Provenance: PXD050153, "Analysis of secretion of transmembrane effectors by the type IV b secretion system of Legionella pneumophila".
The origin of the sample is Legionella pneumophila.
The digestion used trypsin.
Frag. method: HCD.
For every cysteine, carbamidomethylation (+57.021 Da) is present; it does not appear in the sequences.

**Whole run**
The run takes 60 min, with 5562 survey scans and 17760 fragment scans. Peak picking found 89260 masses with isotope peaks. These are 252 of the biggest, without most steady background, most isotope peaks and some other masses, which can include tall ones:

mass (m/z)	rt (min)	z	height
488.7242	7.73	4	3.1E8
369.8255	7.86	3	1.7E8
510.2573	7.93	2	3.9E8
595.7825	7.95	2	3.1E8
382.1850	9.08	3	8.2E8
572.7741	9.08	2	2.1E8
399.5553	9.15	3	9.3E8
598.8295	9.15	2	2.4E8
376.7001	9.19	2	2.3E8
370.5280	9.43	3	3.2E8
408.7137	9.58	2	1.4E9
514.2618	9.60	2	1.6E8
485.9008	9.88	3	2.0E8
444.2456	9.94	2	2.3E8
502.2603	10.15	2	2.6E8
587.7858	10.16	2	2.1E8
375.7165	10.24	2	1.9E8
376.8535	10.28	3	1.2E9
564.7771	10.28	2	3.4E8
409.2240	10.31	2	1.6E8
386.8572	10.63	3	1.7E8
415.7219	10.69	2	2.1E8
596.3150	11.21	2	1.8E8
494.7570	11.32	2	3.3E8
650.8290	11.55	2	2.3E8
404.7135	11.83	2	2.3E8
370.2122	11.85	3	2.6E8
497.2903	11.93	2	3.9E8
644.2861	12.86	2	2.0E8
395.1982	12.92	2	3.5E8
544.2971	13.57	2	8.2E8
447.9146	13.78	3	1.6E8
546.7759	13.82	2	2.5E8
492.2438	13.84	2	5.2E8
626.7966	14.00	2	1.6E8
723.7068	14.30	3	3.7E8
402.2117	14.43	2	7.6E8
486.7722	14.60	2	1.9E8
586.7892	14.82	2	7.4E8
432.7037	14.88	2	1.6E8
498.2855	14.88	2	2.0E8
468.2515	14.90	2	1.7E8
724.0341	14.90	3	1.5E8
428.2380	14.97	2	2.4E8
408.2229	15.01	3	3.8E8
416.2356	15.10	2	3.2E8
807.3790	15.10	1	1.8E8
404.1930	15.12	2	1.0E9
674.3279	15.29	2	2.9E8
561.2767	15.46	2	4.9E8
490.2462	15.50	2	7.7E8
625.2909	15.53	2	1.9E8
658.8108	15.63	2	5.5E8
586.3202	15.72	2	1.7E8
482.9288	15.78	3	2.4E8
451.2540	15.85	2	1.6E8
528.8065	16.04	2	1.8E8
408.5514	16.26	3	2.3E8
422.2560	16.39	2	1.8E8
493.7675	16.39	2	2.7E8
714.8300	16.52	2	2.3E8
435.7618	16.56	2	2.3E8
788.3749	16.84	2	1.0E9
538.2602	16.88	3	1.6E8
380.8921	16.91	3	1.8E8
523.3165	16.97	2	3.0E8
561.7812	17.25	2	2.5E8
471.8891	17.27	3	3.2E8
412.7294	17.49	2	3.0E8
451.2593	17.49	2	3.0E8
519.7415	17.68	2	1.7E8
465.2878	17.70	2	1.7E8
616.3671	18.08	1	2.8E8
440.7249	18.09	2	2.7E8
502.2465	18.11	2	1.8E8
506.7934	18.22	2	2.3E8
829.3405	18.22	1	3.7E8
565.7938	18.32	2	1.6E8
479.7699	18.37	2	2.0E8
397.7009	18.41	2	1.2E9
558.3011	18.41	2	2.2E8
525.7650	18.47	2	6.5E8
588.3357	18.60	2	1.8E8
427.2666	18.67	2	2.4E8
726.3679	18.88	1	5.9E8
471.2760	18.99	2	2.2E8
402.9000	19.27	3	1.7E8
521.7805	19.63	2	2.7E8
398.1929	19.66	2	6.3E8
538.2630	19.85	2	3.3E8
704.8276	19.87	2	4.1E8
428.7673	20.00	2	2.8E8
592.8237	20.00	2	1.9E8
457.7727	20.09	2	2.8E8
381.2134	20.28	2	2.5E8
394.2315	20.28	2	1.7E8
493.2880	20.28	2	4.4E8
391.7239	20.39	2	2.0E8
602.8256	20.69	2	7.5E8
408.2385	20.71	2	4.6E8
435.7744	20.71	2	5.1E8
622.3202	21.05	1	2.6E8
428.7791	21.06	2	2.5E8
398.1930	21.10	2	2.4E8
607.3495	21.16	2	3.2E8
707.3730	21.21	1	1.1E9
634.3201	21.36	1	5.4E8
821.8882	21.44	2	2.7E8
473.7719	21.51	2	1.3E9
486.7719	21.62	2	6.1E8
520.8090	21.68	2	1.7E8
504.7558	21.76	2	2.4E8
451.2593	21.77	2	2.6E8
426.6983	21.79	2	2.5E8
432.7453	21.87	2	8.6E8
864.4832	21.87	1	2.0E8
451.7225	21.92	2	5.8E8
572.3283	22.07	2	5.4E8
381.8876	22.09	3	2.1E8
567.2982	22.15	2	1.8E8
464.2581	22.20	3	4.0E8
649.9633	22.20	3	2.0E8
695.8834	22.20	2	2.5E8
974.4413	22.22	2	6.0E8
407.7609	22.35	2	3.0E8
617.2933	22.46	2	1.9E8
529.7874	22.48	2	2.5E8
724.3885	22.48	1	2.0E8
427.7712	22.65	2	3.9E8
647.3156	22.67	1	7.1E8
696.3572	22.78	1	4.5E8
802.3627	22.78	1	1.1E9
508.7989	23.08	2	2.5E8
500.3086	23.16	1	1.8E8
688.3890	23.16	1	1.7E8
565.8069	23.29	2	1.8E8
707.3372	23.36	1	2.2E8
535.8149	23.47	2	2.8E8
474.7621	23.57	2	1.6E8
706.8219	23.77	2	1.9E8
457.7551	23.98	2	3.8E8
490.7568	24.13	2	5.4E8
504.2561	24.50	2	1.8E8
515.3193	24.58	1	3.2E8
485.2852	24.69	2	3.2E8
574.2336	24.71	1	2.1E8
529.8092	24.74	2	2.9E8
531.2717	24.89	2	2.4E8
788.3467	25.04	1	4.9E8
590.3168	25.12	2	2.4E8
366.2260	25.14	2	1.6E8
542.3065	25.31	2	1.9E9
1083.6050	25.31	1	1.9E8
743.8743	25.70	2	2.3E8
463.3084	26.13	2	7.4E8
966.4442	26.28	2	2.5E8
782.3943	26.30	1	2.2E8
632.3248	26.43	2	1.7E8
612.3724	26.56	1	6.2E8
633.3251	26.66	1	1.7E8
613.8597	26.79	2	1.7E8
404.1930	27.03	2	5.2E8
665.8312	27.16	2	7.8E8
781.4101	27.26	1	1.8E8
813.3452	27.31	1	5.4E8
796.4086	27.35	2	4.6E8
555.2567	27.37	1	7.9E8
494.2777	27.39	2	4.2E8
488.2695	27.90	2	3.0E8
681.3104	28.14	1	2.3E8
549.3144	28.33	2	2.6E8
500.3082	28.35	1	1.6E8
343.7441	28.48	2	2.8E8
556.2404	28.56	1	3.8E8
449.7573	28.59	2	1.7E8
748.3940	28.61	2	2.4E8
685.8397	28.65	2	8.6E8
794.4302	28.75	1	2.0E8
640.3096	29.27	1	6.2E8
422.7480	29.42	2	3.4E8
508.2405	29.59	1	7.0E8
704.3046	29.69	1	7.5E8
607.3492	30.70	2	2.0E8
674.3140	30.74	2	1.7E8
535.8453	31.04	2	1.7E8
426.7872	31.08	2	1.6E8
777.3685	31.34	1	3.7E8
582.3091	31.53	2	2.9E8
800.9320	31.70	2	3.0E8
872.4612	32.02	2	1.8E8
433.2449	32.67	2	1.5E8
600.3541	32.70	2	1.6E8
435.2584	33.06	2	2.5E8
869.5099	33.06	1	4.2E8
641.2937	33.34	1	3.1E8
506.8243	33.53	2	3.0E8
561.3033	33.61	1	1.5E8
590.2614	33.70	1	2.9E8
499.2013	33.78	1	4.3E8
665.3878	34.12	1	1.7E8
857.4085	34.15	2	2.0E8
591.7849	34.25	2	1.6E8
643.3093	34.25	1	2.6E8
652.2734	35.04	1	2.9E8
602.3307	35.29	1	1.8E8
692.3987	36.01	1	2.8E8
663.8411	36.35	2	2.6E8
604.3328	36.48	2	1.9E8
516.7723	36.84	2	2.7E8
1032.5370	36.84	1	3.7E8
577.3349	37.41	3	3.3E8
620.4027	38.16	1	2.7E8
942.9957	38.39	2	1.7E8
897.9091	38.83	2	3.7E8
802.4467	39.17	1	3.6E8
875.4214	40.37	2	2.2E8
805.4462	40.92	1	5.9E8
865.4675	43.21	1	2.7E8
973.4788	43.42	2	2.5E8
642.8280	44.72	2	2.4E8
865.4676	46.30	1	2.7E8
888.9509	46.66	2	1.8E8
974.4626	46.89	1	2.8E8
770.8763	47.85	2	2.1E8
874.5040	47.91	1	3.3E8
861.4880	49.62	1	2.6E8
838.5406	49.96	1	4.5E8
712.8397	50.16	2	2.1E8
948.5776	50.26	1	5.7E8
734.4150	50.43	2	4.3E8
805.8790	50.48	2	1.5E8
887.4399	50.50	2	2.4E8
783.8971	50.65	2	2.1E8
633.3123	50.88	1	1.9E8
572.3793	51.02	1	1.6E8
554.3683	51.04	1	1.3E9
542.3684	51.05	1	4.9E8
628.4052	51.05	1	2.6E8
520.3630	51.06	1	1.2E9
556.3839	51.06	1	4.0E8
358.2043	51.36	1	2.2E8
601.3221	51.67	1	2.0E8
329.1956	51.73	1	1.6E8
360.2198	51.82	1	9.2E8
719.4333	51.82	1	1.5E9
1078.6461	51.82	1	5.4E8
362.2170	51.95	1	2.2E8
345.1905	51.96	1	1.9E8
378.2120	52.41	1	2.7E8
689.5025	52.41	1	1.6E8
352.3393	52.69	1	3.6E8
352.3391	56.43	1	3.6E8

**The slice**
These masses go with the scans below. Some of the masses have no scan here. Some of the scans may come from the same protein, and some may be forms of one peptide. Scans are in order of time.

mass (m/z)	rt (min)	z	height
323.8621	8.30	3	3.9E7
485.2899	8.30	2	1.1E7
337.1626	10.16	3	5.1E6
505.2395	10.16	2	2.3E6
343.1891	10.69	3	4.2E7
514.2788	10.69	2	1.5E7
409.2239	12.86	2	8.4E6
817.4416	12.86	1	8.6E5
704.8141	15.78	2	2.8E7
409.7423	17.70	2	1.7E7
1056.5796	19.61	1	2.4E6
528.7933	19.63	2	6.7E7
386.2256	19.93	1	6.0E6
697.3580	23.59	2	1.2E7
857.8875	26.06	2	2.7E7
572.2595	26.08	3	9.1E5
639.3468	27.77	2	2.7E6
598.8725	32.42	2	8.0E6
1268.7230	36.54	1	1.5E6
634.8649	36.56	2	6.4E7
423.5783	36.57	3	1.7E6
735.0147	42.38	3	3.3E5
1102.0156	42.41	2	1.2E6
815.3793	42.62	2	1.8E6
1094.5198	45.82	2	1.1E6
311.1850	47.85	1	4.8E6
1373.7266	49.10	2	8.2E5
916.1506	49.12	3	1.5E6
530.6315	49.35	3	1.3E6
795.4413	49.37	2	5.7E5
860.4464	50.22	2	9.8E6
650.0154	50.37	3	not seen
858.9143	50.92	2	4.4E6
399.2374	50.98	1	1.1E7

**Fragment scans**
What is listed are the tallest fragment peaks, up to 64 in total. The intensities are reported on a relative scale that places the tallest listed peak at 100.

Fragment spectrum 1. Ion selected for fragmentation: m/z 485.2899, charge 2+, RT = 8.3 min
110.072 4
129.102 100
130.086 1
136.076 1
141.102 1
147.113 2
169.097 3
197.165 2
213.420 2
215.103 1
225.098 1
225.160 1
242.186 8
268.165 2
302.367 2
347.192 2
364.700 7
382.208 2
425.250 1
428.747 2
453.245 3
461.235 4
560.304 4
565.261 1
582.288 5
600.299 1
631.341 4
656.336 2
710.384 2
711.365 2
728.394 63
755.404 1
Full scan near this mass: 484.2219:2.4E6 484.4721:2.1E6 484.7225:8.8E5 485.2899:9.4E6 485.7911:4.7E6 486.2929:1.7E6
Proposed sequence: IKPAVNAEK
Probability: 0.99
Source protein: Sulfate transporter (cynT_1, A0A378K3R2)
Annotated peaks:
y1-H2O 129.10
y7 728.39
b2 242.19
y7++ 364.70
internal-PAVNAE 582.29
y5 560.30
y4 461.24
y6 631.34
internal-PAVNA 453.25
internal-PA 169.10
y7-H2O 710.38
y1 147.11
internal-PAV 268.17
y8++ 428.75
internal-PAVN 382.21
y3 347.19
y7-NH3 711.37
internal-PA-CO 141.10
y1-NH3 130.09
b2-NH3 225.16

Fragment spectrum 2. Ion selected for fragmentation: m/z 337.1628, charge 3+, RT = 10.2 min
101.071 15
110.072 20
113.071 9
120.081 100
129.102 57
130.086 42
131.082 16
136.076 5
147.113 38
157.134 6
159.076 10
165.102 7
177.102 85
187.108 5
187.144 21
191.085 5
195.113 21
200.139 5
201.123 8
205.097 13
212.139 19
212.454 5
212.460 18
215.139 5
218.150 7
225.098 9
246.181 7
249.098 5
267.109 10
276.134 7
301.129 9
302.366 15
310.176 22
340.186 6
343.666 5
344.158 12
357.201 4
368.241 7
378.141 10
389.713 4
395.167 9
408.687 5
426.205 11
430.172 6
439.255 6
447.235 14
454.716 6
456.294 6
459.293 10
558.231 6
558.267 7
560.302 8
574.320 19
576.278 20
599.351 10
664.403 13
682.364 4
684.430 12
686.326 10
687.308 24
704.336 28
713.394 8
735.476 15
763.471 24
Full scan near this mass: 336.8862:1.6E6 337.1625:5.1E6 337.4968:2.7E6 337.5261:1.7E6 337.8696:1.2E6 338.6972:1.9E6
Proposed sequence: TGFQEHYK
Probability: 0.99
Source protein: Sulfate transporter (cynT_1, A0A378K3R2)
Annotated peaks:
immonium F 120.08
internal-GF-CO 177.10
y1-H2O 129.10
y1-NH3 130.09
y1 147.11
y5 704.34
y5-NH3 687.31
y2 310.18
y4 576.28
immonium H 110.07
a2 131.08
immonium Q 101.07
y3 447.24
internal-GF 205.10
y5-NH3++ 344.16
y6++ 426.21
b2 159.08
y5-H2O 686.33
internal-EH 267.11
internal-HY 301.13
internal-QEH 395.17
y4-H2O 558.27
internal-FQ 276.13
internal-EHY 430.17
internal-QEHY 558.23
y7++ 454.72
y5-H2O++ 343.67
internal-EH-H2O 249.10
immonium Y 136.08

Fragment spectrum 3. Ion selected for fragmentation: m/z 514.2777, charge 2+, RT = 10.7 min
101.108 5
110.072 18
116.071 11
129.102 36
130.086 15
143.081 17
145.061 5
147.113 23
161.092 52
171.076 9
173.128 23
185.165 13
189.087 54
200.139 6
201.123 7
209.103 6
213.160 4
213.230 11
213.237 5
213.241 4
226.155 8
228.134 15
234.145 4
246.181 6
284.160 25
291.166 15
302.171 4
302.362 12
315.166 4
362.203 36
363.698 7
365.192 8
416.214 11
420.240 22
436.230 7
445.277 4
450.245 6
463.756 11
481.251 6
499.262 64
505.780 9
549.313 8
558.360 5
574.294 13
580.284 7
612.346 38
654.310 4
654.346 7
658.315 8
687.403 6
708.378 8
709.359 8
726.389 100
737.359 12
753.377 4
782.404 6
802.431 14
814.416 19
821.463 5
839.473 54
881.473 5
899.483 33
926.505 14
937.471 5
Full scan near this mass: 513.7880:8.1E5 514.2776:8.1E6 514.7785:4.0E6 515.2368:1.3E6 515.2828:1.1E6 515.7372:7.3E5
Proposed sequence: TSINIHAGSK
Probability: 0.90
Source protein: Sulfate transporter (cynT_1, A0A378K3R2)
Annotated peaks:
y7 726.39
y5 499.26
b2 189.09
y8 839.47
a2 161.09
y6 612.35
y1-H2O 129.10
y4 362.20
b3-H2O 284.16
internal-SI-CO 173.13
y1 147.11
y8++ 420.24
immonium H 110.07
y3 291.17
internal-IN 228.13
y1-NH3 130.09
y9 926.51
b4 416.21
y9++ 463.76
b2-H2O 171.08
internal-NIH 365.19
y7-NH3 709.36
y7-H2O 708.38
internal-NIHA 436.23
internal-SI 201.12
y7++ 363.70
internal-IN-CO 200.14
internal-HA 209.10
y5-H2O 481.25
immonium K 101.11
internal-GS 145.06
y8-H2O 821.46
y2 234.15
internal-SIN 315.17
b3 302.17

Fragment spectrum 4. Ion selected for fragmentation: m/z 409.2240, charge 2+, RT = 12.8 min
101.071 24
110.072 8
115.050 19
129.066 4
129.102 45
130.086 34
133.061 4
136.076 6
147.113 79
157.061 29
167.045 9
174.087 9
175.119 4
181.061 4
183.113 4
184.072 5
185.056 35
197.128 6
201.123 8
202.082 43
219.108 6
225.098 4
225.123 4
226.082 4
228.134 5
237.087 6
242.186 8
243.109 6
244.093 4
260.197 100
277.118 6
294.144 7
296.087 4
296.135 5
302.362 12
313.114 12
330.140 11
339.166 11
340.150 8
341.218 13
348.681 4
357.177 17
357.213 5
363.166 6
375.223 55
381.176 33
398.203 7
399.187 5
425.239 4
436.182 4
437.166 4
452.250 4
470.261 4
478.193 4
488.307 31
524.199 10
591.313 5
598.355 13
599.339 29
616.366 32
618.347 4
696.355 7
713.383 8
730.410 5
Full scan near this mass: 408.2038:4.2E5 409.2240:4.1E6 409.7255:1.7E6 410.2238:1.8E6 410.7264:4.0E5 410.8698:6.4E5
Proposed sequence: SNQIDIK
Probability: 0.99
Source protein: Sulfate transporter (cynT_1, A0A378K3R2)
Annotated peaks:
y2 260.20
y1 147.11
y3 375.22
y1-H2O 129.10
b2 202.08
b2-NH3 185.06
y1-NH3 130.09
y5 616.37
y4 488.31
y5-NH3 599.34
immonium Q 101.07
internal-QID 357.18
y5-H2O 598.36
b3-NH3 313.11
b3 330.14
a2 174.09
y2-H2O 242.19
y6-NH3 713.38
internal-NQ 243.11
y3-H2O 357.21
y6 730.41
b2-H2O 184.07
internal-QIDI 470.26

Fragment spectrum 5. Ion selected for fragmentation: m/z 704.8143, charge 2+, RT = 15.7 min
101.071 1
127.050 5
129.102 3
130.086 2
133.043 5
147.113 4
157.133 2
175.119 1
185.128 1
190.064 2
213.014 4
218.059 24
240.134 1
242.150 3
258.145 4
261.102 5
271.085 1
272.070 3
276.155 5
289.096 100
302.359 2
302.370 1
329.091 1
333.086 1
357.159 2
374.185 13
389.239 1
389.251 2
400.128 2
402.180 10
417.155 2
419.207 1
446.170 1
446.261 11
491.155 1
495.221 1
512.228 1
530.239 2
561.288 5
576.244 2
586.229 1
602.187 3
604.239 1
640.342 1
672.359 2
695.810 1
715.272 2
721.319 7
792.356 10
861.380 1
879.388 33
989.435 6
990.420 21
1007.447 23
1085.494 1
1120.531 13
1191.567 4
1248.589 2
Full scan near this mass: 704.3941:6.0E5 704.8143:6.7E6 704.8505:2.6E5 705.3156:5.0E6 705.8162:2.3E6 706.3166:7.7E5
Proposed sequence: CGAIQSACDGIEK
Probability: 0.99
Source protein: Sulfate transporter (cynT_1, A0A378K3R2)
Annotated peaks:
b3 289.10
y8 879.39
b2 218.06
y9 1007.45
y9-NH3 990.42
a4 374.19
y10 1120.53
y4 446.26
b4 402.18
y7 792.36
y6 721.32
y9-H2O 989.44
y2 276.16
a1 133.04
y5 561.29
a3 261.10
y2-H2O 258.15
y1 147.11
y11 1191.57
internal-IQ 242.15
y1-H2O 129.10
a2 190.06
b5 530.24
y1-NH3 130.09
internal-AI-CO 157.13
y12 1248.59
internal-AI 185.13
y9-H2O++ 495.22
y8-H2O 861.38
b3-H2O 271.09
immonium Q 101.07
b5-H2O 512.23
internal-CDG 333.09
p-H2O++ 695.81
y3 389.24
internal-CDGI 446.17

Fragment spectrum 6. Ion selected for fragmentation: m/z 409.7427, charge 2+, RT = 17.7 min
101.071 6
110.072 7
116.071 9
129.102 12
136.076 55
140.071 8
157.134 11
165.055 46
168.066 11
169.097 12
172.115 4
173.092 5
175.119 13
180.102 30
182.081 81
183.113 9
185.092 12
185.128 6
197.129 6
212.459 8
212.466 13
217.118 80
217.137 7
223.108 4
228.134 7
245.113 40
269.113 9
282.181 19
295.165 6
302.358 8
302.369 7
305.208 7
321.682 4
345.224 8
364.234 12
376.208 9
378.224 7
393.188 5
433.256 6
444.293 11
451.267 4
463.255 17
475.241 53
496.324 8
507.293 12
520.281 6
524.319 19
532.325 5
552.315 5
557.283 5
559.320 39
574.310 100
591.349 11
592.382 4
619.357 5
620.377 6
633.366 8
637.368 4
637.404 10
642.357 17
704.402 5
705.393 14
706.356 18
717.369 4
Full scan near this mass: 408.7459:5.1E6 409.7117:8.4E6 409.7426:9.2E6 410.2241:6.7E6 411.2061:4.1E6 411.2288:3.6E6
Proposed sequence: LNKPAIY
Probability: 0.98
Source protein: Sulfate transporter (cynT_1, A0A378K3R2)
Annotated peaks:
y1 182.08
immonium Y 136.08
b5 524.32
internal-PAI 282.18
y4 463.26
y6 705.39
b5-NH3 507.29
y5 591.35
b6 637.40
a5 496.32
b2 228.13
y2 295.17
b6-NH3 620.38

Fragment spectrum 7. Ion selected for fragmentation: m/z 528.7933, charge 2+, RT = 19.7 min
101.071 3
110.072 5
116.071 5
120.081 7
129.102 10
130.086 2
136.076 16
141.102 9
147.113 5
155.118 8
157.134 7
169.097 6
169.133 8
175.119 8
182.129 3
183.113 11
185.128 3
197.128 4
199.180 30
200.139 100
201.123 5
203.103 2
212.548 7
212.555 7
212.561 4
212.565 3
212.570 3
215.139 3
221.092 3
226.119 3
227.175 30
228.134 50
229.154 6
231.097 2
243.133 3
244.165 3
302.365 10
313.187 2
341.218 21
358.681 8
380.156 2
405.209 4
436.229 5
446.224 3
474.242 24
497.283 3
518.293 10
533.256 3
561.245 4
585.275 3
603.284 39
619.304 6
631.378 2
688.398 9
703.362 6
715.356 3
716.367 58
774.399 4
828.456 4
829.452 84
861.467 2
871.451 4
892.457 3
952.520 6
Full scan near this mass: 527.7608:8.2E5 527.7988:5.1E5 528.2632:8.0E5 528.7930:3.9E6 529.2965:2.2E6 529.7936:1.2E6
Proposed sequence: NILLEGNQR
Probability: 0.99
Source protein: Sulfate transporter (cynT_1, A0A378K3R2)
Annotated peaks:
a2 200.14
y7 829.45
y6 716.37
b2 228.13
y5 603.28
internal-IL-CO 199.18
internal-IL 227.18
y4 474.24
b3 341.22
y1 175.12
internal-LE 243.13
immonium Q 101.07
y5-H2O 585.28
internal-LE-CO 215.14

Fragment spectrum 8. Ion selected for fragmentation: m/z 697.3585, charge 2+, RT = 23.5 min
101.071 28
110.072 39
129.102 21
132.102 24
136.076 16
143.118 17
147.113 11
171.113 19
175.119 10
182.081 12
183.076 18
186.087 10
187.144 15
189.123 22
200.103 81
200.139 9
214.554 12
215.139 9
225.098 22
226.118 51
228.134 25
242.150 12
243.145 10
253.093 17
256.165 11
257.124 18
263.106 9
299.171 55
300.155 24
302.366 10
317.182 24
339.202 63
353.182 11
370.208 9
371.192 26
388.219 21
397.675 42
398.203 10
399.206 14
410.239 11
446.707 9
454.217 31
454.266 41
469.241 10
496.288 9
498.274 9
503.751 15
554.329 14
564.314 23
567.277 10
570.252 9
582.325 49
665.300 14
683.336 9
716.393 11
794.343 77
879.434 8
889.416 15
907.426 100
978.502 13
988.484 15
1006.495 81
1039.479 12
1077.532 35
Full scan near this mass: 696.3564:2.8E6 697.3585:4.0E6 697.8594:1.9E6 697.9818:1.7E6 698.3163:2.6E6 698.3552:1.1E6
Proposed sequence: HSPTNQELVAQGL
Probability: 0.99
Source protein: Sulfate transporter (cynT_1, A0A378K3R2)
Annotated peaks:
b8 907.43
b9 1006.50
internal-AQ 200.10
b7 794.34
y3-H2O 299.17
b7++ 397.68
immonium H 110.07
b10 1077.53
b8++ 454.22
immonium Q 101.07
y4-NH3 371.19
y3 317.18
y1 132.10
y3-NH3 300.16
y2 189.12
b2 225.10
y4 388.22
y2-H2O 171.11
internal-AQG 257.12
b8-H2O 889.42
b9++ 503.75
b9-H2O 988.48
b6 665.30
a9 978.50
internal-QG 186.09
y4-H2O 370.21
internal-PTNQEL 683.34
internal-PTNQE 570.25
a8 879.43

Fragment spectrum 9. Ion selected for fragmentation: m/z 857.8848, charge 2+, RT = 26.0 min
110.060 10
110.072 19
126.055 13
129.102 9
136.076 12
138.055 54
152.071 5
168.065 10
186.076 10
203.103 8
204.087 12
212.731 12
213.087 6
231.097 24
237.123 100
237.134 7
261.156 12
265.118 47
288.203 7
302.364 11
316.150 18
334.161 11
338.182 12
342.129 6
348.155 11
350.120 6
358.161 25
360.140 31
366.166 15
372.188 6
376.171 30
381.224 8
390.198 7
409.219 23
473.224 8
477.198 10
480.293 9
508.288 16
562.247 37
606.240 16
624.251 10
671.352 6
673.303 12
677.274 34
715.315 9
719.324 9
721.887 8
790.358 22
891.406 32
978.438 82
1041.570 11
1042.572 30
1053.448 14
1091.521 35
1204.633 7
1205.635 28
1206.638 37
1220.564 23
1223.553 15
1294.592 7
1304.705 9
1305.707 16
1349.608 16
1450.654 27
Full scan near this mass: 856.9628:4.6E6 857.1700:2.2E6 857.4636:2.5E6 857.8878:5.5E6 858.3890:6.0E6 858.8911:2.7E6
Proposed sequence: TYTEELSTLDGDENK
Probability: 0.99
Source protein: Sulfate transporter (cynT_1, A0A378K3R2)
Annotated peaks:
a2 237.12
y9 978.44
b2 265.12
y5 562.25
y10 1091.52
y6 677.27
y8 891.41
internal-TEE 360.14
y13 1450.65
internal-TE 231.10
y11 1220.56
y7 790.36
b5-H2O 606.24
y12 1349.61
b3 366.17
immonium Y 136.08
y2 261.16
b3-H2O 348.16
b5 624.25
b4-H2O 477.20
b6-H2O 719.32
y1-H2O 129.10
internal-TE-CO 203.10
internal-TEEL 473.22
y3 390.20
internal-TEE-H2O 342.13
y3-H2O 372.19
internal-TE-H2O 213.09
Likely co-fragmented peptide: ASIHVYPNSQVVELR (2+, m/z 856.46): y2 288.20, b4 409.22, b5 508.29, b6 671.35, y9 1041.57, y10 1204.63

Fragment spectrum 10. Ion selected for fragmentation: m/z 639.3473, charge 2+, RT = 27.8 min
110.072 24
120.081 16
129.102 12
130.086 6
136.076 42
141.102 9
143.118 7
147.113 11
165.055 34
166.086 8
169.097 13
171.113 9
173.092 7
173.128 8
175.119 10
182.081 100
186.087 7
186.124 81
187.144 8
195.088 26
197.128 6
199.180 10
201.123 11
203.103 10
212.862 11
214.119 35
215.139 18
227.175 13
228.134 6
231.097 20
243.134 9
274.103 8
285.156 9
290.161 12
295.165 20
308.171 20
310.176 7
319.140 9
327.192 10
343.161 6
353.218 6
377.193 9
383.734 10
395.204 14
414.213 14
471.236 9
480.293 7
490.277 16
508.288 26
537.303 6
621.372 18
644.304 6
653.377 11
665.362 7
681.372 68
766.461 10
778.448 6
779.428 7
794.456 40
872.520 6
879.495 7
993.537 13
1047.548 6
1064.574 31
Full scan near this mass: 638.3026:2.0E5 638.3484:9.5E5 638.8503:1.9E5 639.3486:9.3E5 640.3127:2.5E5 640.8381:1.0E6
Proposed sequence: NVANTLQNIYK
Probability: 0.99
Source protein: Sulfate transporter (cynT_1, A0A378K3R2)
Annotated peaks:
a2 186.12
immonium Y 136.08
b2 214.12
y9 1064.57
y8 993.54
y1-H2O 129.10
y1 147.11
b3 285.16
y7 879.50
y2 310.18
y5 665.36
y1-NH3 130.09
y4 537.30
y6 778.45
y9-NH3 1047.55

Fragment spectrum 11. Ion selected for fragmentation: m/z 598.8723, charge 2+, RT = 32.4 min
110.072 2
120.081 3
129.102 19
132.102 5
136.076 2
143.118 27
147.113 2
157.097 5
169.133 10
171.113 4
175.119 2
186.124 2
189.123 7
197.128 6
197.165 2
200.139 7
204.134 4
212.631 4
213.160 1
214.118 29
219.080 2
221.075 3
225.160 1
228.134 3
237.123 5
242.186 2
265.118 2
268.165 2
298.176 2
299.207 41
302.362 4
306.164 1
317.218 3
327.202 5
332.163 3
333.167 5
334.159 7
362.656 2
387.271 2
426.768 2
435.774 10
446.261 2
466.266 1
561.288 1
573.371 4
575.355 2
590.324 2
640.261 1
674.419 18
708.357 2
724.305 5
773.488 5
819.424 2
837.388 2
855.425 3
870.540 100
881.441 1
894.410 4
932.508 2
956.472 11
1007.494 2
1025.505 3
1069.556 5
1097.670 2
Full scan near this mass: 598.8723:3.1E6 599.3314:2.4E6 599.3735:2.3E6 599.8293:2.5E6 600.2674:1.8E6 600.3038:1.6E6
Proposed sequence: VGGIPVTSVIVR
Probability: 0.99
Source protein: Sulfate transporter (cynT_1, A0A378K3R2)
Annotated peaks:
y8 870.54
a4 299.21
b3 214.12
internal-GI-CO 143.12
a2 129.10
y6 674.42
y8++ 435.77
internal-PV-CO 169.13
internal-PV 197.13
b4 327.20
y7 773.49
b2 157.10
y5 573.37
internal-GI 171.11
internal-GGI 228.13
y1 175.12
y8-H2O++ 426.77
a3 186.12
y3 387.27
y11 1097.67
internal-PVT 298.18
internal-GIP 268.17
internal-VI 213.16

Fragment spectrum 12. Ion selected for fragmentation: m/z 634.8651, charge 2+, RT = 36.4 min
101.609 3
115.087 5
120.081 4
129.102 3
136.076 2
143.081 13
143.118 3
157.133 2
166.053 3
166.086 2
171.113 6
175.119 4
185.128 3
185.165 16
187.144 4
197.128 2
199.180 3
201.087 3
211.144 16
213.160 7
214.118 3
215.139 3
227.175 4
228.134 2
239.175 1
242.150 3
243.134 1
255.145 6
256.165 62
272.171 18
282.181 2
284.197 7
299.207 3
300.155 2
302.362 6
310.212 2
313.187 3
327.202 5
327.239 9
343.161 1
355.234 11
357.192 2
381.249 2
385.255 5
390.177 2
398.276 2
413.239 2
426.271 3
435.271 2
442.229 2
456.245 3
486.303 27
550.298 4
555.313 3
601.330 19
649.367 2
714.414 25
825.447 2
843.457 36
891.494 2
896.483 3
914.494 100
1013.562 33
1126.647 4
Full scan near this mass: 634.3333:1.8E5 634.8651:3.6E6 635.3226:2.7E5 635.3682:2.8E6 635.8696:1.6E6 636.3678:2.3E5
Proposed sequence: AALVAELDTLPR
Probability: 0.99
Source protein: Sulfate transporter (cynT_1, A0A378K3R2)
Annotated peaks:
y8 914.49
b3 256.17
y7 843.46
y9 1013.56
y4 486.30
y6 714.41
y5 601.33
y2 272.17
internal-LV-CO 185.17
internal-LP 211.14
b2 143.08
b4 355.23
a4 327.24
internal-LV 213.16
internal-ALV 284.20
internal-VA 171.11
y2-NH3 255.15
a2 115.09
y3 385.26
y10 1126.65
y1 175.12
internal-TL-CO 187.14
internal-VA-CO 143.12
internal-AE 201.09
y8-H2O 896.48
internal-TL 215.14
b6 555.31
b5 426.27
internal-AL 185.13
internal-VAE 300.16
internal-TL-H2O 197.13
y7-H2O 825.45
a5 398.28
internal-AL-CO 157.13
internal-LVAE 413.24
internal-EL 243.13

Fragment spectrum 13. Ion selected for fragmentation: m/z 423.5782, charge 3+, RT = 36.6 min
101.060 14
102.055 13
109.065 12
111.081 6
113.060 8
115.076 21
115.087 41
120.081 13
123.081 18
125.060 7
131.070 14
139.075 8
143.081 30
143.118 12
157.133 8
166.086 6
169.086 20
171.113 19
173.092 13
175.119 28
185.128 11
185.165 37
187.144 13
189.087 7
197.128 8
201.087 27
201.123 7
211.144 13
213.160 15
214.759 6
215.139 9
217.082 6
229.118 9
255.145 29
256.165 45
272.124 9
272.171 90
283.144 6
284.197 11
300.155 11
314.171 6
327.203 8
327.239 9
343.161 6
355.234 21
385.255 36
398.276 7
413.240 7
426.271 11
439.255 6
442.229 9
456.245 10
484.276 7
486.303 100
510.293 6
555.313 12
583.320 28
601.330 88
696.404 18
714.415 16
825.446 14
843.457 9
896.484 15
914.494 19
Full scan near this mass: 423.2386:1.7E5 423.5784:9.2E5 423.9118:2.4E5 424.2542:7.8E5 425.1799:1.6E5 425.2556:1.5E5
Same neutral mass as scan 12, at another charge and at about the same time. Recurring here: that scan's y1, y2, y3, y4, y5, y6, y7 and y8.
Proposed sequence: AALVAELDTLPR
Probability: 0.99
Source protein: Sulfate transporter (cynT_1, A0A378K3R2)
Annotated peaks:
y4 486.30
y2 272.17
y5 601.33
b3 256.17
a2 115.09
internal-LV-CO 185.17
y3 385.26
b2 143.08
y2-NH3 255.15
y5-H2O 583.32
y1 175.12
internal-AE 201.09
b4 355.23
internal-VA 171.11
y8 914.49
y6-H2O 696.40
y6 714.42
y8-H2O 896.48
internal-LV 213.16
y7-H2O 825.45
internal-LP 211.14
internal-AE-CO 173.09
internal-TL-CO 187.14
immonium E 102.06
b6 555.31
internal-VA-CO 143.12
b5 426.27
internal-VAE 300.16
internal-ALV 284.20
internal-AL 185.13
internal-LD 229.12
a4 327.24
internal-TL 215.14
y7 843.46
internal-TL-H2O 197.13
internal-AL-CO 157.13
internal-LD-CO 201.12
internal-LVAE 413.24
a5 398.28
internal-DT-CO 189.09
internal-AEL 314.17
internal-DT 217.08

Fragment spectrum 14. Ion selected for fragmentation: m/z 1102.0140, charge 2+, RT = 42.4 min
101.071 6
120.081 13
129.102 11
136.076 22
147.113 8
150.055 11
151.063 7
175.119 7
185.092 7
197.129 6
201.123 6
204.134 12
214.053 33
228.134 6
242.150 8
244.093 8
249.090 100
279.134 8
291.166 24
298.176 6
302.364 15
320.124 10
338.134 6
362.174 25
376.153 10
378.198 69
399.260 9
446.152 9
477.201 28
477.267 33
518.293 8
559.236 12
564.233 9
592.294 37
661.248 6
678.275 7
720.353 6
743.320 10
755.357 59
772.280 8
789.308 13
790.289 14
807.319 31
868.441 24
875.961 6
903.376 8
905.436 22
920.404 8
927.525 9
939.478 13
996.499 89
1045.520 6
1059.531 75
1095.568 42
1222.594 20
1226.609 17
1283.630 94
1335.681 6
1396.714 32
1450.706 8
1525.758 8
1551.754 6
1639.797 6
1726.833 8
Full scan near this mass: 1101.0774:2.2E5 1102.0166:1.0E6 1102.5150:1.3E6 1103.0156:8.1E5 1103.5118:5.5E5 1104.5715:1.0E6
Proposed sequence: TM[Oxidation]IDSNEIGMVGAIYDVSSGK
Probability: 0.99
Source protein: Sulfate transporter (cynT_1, A0A378K3R2)
Annotated peaks:
b2 249.09
y13 1283.63
y10 996.50
y4 378.20
y7 755.36
y11 1095.57
y6 592.29
y5 477.27
y14 1396.71
b7 807.32
b4 477.20
b3 362.17
y8 868.44
y3 291.17
immonium Y 136.08
y12 1226.61
b7-NH3 790.29
y9 939.48
b7-H2O 789.31
y2 204.13
y1-H2O 129.10
b7-CH4SO 743.32
internal-M[Oxidation]ID 376.15
b5 564.23
internal-DSNE 446.15
internal-GAI 242.15
y15 1525.76
y1 147.11
internal-NE 244.09
b8 920.40
y17 1726.83
b8-NH3 903.38
b6 678.28
b2-CH4SO 185.09
internal-VGA 228.13
y16 1639.80
b3-CH4SO 298.18
b6-NH3 661.25

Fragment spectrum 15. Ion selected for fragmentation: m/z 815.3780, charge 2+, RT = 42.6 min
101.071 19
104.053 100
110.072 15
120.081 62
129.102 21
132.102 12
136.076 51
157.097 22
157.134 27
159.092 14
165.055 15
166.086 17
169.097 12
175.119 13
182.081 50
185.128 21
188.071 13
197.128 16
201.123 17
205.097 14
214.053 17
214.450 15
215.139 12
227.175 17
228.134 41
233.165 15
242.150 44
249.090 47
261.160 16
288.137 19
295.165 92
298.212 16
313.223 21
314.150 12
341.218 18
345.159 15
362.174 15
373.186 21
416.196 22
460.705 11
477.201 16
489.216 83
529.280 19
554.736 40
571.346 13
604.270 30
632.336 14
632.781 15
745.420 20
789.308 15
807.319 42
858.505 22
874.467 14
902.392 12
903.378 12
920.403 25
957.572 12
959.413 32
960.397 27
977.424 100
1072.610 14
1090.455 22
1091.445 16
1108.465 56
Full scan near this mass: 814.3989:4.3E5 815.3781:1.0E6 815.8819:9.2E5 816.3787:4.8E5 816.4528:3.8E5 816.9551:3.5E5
Against scan 14, the neutral mass is about 573.27 Da lighter. The peaks in common include that scan's b2, b3, b4, b7 and b8. Moved by the same mass: that scan's y7 to 182.08 (y1 here), y8 to 295.17 (y2 here).
Proposed sequence: TM[Oxidation]IDSNEIGMVGAIY
Probability: 0.99
Source protein: Sulfate transporter (cynT_1, A0A378K3R2)
Annotated peaks:
immonium M 104.05
b9 977.42
y2 295.17
b10 1108.47
immonium Y 136.08
y1 182.08
b2 249.09
internal-GAI 242.15
b7 807.32
internal-VGA 228.13
b9-H2O 959.41
internal-AI-CO 157.13
b9-NH3 960.40
b8 920.40
internal-VG 157.10
b10-H2O 1090.46
internal-VG-CO 129.10
internal-AI 185.13
internal-GMV 288.14
internal-VGAI 341.22
b4 477.20
b10-NH3 1091.45
b7-H2O 789.31
internal-GMVG 345.16
b3 362.17
b8-H2O 902.39
b8-NH3 903.38

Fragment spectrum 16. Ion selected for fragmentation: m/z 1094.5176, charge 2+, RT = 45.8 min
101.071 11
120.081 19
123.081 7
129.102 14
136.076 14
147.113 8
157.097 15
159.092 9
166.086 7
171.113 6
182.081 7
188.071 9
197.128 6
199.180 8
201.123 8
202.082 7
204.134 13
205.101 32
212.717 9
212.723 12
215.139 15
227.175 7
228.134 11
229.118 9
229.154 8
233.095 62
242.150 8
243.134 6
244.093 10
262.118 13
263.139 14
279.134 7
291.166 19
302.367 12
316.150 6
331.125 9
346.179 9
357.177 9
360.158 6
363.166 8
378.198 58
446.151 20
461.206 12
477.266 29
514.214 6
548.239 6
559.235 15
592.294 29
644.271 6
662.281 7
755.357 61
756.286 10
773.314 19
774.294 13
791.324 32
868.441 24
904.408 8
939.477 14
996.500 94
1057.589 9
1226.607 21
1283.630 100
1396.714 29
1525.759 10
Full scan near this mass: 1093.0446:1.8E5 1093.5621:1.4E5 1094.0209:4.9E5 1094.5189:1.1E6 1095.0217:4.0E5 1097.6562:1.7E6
Proposed sequence: TMIDSNEIGMVGAIYDVSSGK via the M+1 peak
Probability: 0.99
Source protein: Sulfate transporter (cynT_1, A0A378K3R2)
Annotated peaks:
y13 1283.63
y10 996.50
b2 233.10
y7 755.36
y4 378.20
b7 791.32
a2 205.10
y6 592.29
y5 477.27
y14 1396.71
y8 868.44
y12 1226.61
internal-DSNE 446.15
b7-H2O 773.31
y3 291.17
internal-VG 157.10
internal-EI-CO 215.14
y9 939.48
immonium Y 136.08
y1-H2O 129.10
b7-NH3 774.29
y2 204.13
b4 461.21
internal-VGA 228.13
internal-NE 244.09
y15 1525.76
internal-ID 229.12
b3 346.18
internal-SNE 331.13
internal-NEI 357.18
internal-GAI 242.15
b8 904.41
internal-ID-CO 201.12
y1 147.11
internal-SN 202.08
b6 662.28
internal-MID 360.16
internal-IG 171.11
internal-EI 243.13
internal-IDS 316.15
b6-H2O 644.27
b5 548.24

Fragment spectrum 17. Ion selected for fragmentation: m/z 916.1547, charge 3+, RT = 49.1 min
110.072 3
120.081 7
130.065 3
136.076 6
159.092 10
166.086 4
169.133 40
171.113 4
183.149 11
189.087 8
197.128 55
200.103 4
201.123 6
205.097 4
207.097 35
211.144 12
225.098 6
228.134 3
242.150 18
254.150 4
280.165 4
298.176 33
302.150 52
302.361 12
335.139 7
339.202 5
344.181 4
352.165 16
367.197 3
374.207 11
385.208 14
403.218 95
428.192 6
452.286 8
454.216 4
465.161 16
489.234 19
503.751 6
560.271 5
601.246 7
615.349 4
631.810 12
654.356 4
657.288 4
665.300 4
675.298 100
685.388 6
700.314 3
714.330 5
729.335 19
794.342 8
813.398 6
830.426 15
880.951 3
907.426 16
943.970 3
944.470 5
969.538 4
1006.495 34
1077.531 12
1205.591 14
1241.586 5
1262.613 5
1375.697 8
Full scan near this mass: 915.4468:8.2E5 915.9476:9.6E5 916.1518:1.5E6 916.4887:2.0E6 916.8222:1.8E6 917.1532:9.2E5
Compared with scan 8, the neutral mass is about 1352.74 Da heavier. Recurring here: that scan's b2, b6, b7, b8, b8++, b9, b9++ and b10.
Proposed sequence: HSPTNQELVAQGLGNITSGLVGGIPVTS
Probability: 0.90
Source protein: Sulfate transporter (cynT_1, A0A378K3R2)
Annotated peaks:
y4 403.22
y2 207.10
b9 1006.50
internal-PVT 298.18
b8 907.43
b16++ 830.43
y4-H2O 385.21
b11 1205.59
b12++ 631.81
b10 1077.53
b7 794.34
b13 1375.70
y2-H2O 189.09
b2 225.10
b9++ 503.75
b12 1262.61
b19-NH3++ 944.47
internal-PVT-H2O 280.17
b8++ 454.22
b6 665.30
internal-GLG 228.13
b17++ 880.95
immonium H 110.07
b19-H2O++ 943.97

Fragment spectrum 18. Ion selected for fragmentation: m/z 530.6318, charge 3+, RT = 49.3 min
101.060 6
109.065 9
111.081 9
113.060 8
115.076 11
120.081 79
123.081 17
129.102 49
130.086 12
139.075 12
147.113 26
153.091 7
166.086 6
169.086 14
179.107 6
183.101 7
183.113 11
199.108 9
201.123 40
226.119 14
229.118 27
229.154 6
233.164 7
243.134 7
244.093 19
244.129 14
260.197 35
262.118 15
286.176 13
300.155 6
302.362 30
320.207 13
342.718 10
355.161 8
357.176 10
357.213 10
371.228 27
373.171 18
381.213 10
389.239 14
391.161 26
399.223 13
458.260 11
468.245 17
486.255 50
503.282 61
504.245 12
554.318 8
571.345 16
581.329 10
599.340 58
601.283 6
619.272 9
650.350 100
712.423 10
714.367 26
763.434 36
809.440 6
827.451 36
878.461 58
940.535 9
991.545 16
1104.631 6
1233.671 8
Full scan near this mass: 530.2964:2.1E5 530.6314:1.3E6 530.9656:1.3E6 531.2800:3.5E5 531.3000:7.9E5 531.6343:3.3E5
Proposed sequence: IDKEILDLFNELK
Probability: 0.99
Source protein: Sulfate transporter (cynT_1, A0A378K3R2)
Annotated peaks:
y5 650.35
immonium F 120.08
y4 503.28
b5 599.34
y7 878.46
b4 486.26
y1-H2O 129.10
a2 201.12
y6 763.43
b7 827.45
y2 260.20
b2 229.12
y3-H2O 371.23
y1 147.11
internal-FNE 391.16
internal-NE 244.09
internal-DKE 373.17
b4-H2O 468.25
a5 571.35
y8 991.55
internal-FN 262.12
internal-DK 244.13
y3 389.24
y1-NH3 130.09
internal-LFNE 504.25
a4 458.26
b5-H2O 581.33
internal-NEL 357.18
b6 712.42
b3 357.21
b8 940.54
y10 1233.67
internal-DKE-H2O 355.16
internal-EI 243.13
y9 1104.63
b7-H2O 809.44

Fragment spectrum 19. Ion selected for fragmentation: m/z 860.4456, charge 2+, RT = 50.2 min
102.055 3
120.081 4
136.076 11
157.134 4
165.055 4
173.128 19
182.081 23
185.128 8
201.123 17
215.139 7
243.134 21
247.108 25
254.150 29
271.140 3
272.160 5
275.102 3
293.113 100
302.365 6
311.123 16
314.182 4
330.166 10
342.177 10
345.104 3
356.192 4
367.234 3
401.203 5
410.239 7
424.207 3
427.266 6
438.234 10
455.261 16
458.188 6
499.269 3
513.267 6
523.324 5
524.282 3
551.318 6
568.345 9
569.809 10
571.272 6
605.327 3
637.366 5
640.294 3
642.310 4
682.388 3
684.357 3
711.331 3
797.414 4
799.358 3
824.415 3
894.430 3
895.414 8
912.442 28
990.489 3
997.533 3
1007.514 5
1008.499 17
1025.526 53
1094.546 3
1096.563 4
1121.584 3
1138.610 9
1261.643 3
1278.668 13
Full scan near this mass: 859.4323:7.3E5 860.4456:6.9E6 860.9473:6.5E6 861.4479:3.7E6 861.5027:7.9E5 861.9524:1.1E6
Proposed sequence: IAGNVINDDILASIEY
Probability: 0.99
Source protein: Sulfate transporter (cynT_1, A0A378K3R2)
Annotated peaks:
y2-H2O 293.11
b10 1025.53
internal-LAS-H2O 254.15
b9 912.44
y1 182.08
internal-IE 243.13
internal-SI-CO 173.13
internal-SI 201.12
b10-NH3 1008.50
b5 455.26
y2 311.12
b13-H2O 1278.67
immonium Y 136.08
internal-AGNV 342.18
internal-SIE 330.17
b5-NH3 438.23
b11 1138.61
b6 568.35
b2 185.13
b9-NH3 895.41
internal-IE-CO 215.14
b6-NH3 551.32
internal-INDD 458.19
a5 427.27
b10-H2O 1007.51
internal-ASIE 401.20
internal-LAS 272.16
b4 356.19
a2 157.13
b8 797.41
b9-H2O 894.43
a10 997.53
b11-NH3 1121.58
internal-NDD 345.10
internal-GNV 271.14
immonium E 102.06
y3 424.21
b7 682.39

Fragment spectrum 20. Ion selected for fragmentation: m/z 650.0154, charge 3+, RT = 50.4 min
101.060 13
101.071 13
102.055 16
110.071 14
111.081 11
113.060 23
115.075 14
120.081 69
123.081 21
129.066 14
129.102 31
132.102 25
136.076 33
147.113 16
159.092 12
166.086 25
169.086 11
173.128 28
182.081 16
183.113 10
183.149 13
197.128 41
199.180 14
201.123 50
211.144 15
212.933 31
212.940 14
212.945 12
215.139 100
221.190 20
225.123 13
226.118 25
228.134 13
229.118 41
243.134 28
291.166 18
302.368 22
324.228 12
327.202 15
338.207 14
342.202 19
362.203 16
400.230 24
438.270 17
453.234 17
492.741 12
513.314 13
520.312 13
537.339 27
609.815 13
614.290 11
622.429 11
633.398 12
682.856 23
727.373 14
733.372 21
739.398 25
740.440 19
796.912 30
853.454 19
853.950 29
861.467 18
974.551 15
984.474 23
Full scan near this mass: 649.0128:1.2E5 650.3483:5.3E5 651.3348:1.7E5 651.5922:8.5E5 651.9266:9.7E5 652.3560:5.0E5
Proposed sequence: EILDLFNELKEELAGSK
Probability: 0.99
Source protein: Sulfate transporter (cynT_1, A0A378K3R2)
Annotated peaks:
a2 215.14
immonium F 120.08
y1-H2O 129.10
y14++ 796.91
y15++ isotope 853.95
b2 243.13
y13++ 739.40
y12++ 682.86
y7 733.37
y15++ 853.45
internal-ILD 342.20
y8 861.47
y3 291.17
b4-H2O 453.23
a1 102.06
y1 147.11
y4 362.20
y9 974.55
b3-H2O 338.21
b2-H2O 225.12

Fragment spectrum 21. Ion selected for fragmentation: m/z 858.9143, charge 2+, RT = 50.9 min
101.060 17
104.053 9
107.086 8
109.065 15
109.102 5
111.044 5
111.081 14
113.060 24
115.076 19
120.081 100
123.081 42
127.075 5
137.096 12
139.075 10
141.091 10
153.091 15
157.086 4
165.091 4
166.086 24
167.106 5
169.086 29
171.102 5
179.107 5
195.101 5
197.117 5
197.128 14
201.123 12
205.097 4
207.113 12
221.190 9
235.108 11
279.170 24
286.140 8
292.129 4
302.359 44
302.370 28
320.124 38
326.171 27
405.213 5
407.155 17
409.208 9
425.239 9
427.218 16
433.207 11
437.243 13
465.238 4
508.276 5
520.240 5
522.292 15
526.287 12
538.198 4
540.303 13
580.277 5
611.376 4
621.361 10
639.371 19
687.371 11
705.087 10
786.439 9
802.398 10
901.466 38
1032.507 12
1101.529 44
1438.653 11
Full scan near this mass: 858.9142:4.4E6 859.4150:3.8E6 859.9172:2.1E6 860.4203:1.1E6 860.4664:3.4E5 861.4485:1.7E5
Proposed sequence: VPVETIFDMSFGDLF
Probability: 0.99
Source protein: Sulfate transporter (cynT_1, A0A378K3R2)
Annotated peaks:
immonium F 120.08
b10-H2O 1101.53
b8 901.47
internal-FGD 320.12
internal-PVE 326.17
y1 166.09
y2 279.17
b6 639.37
internal-SFGD 407.16
internal-PVET 427.22
b2 197.13
internal-PVETI 540.30
b9 1032.51
b5 526.29
b13 1438.65
internal-PVETIF 687.37
y4-H2O 433.21
b6-H2O 621.36
b7 786.44
b4 425.24
immonium M 104.05
internal-GDL 286.14
y5-H2O 580.28
b5-H2O 508.28
internal-SFG 292.13
a6 611.38

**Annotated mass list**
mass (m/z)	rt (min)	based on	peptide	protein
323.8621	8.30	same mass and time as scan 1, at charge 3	IKPAVNAEK	Sulfate transporter (A0A378K3R2)
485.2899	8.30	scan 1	IKPAVNAEK	Sulfate transporter (A0A378K3R2)
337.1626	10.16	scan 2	TGFQEHYK	Sulfate transporter (A0A378K3R2)
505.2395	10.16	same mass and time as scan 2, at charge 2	TGFQEHYK	Sulfate transporter (A0A378K3R2)
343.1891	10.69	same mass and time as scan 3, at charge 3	TSINIHAGSK	Sulfate transporter (A0A378K3R2)
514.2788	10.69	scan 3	TSINIHAGSK	Sulfate transporter (A0A378K3R2)
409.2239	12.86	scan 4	SNQIDIK	Sulfate transporter (A0A378K3R2)
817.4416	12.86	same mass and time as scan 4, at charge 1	SNQIDIK	Sulfate transporter (A0A378K3R2)
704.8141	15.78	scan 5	CGAIQSACDGIEK	Sulfate transporter (A0A378K3R2)
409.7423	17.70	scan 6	LNKPAIY	Sulfate transporter (A0A378K3R2)
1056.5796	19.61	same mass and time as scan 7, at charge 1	NILLEGNQR	Sulfate transporter (A0A378K3R2)
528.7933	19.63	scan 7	NILLEGNQR	Sulfate transporter (A0A378K3R2)
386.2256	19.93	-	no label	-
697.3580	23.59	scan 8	HSPTNQELVAQGL	Sulfate transporter (A0A378K3R2)
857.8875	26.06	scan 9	TYTEELSTLDGDENK	Sulfate transporter (A0A378K3R2)
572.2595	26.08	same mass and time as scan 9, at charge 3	TYTEELSTLDGDENK	Sulfate transporter (A0A378K3R2)
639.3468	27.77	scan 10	NVANTLQNIYK	Sulfate transporter (A0A378K3R2)
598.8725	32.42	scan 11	VGGIPVTSVIVR	Sulfate transporter (A0A378K3R2)
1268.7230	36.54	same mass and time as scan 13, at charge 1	AALVAELDTLPR	Sulfate transporter (A0A378K3R2)
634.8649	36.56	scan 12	AALVAELDTLPR	Sulfate transporter (A0A378K3R2)
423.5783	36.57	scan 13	AALVAELDTLPR	Sulfate transporter (A0A378K3R2)
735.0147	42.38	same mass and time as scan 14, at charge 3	TM[Oxidation]IDSNEIGMVGAIYDVSSGK	Sulfate transporter (A0A378K3R2)
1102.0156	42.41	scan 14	TM[Oxidation]IDSNEIGMVGAIYDVSSGK	Sulfate transporter (A0A378K3R2)
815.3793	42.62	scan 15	TM[Oxidation]IDSNEIGMVGAIY	Sulfate transporter (A0A378K3R2)
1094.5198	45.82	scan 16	TMIDSNEIGMVGAIYDVSSGK via the M+1 peak	Sulfate transporter (A0A378K3R2)
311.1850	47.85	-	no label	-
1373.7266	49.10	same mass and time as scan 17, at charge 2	HSPTNQELVAQGLGNITSGLVGGIPVTS	Sulfate transporter (A0A378K3R2)
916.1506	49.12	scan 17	HSPTNQELVAQGLGNITSGLVGGIPVTS	Sulfate transporter (A0A378K3R2)
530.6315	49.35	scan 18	IDKEILDLFNELK	Sulfate transporter (A0A378K3R2)
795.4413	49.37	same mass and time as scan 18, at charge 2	IDKEILDLFNELK	Sulfate transporter (A0A378K3R2)
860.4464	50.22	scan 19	IAGNVINDDILASIEY	Sulfate transporter (A0A378K3R2)
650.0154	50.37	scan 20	EILDLFNELKEELAGSK	Sulfate transporter (A0A378K3R2)
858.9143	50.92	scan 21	VPVETIFDMSFGDLF	Sulfate transporter (A0A378K3R2)
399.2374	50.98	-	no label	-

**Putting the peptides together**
- Scans 1, 2, 3, 4, 5, 6, 7, 8, 9, 10, 11, 12, 13, 14, 15, 16, 17, 18, 19, 20 and 21: 19 peptides of Sulfate transporter (cynT_1, A0A378K3R2). These scans cover residues 300-341, 383-389, 466-477, 491-510, 517-524, 550-558, 568-574, 594-608, 612-627, 645-657, 667-675, 696-706, 713-733 and 738-752 of its 768 residues.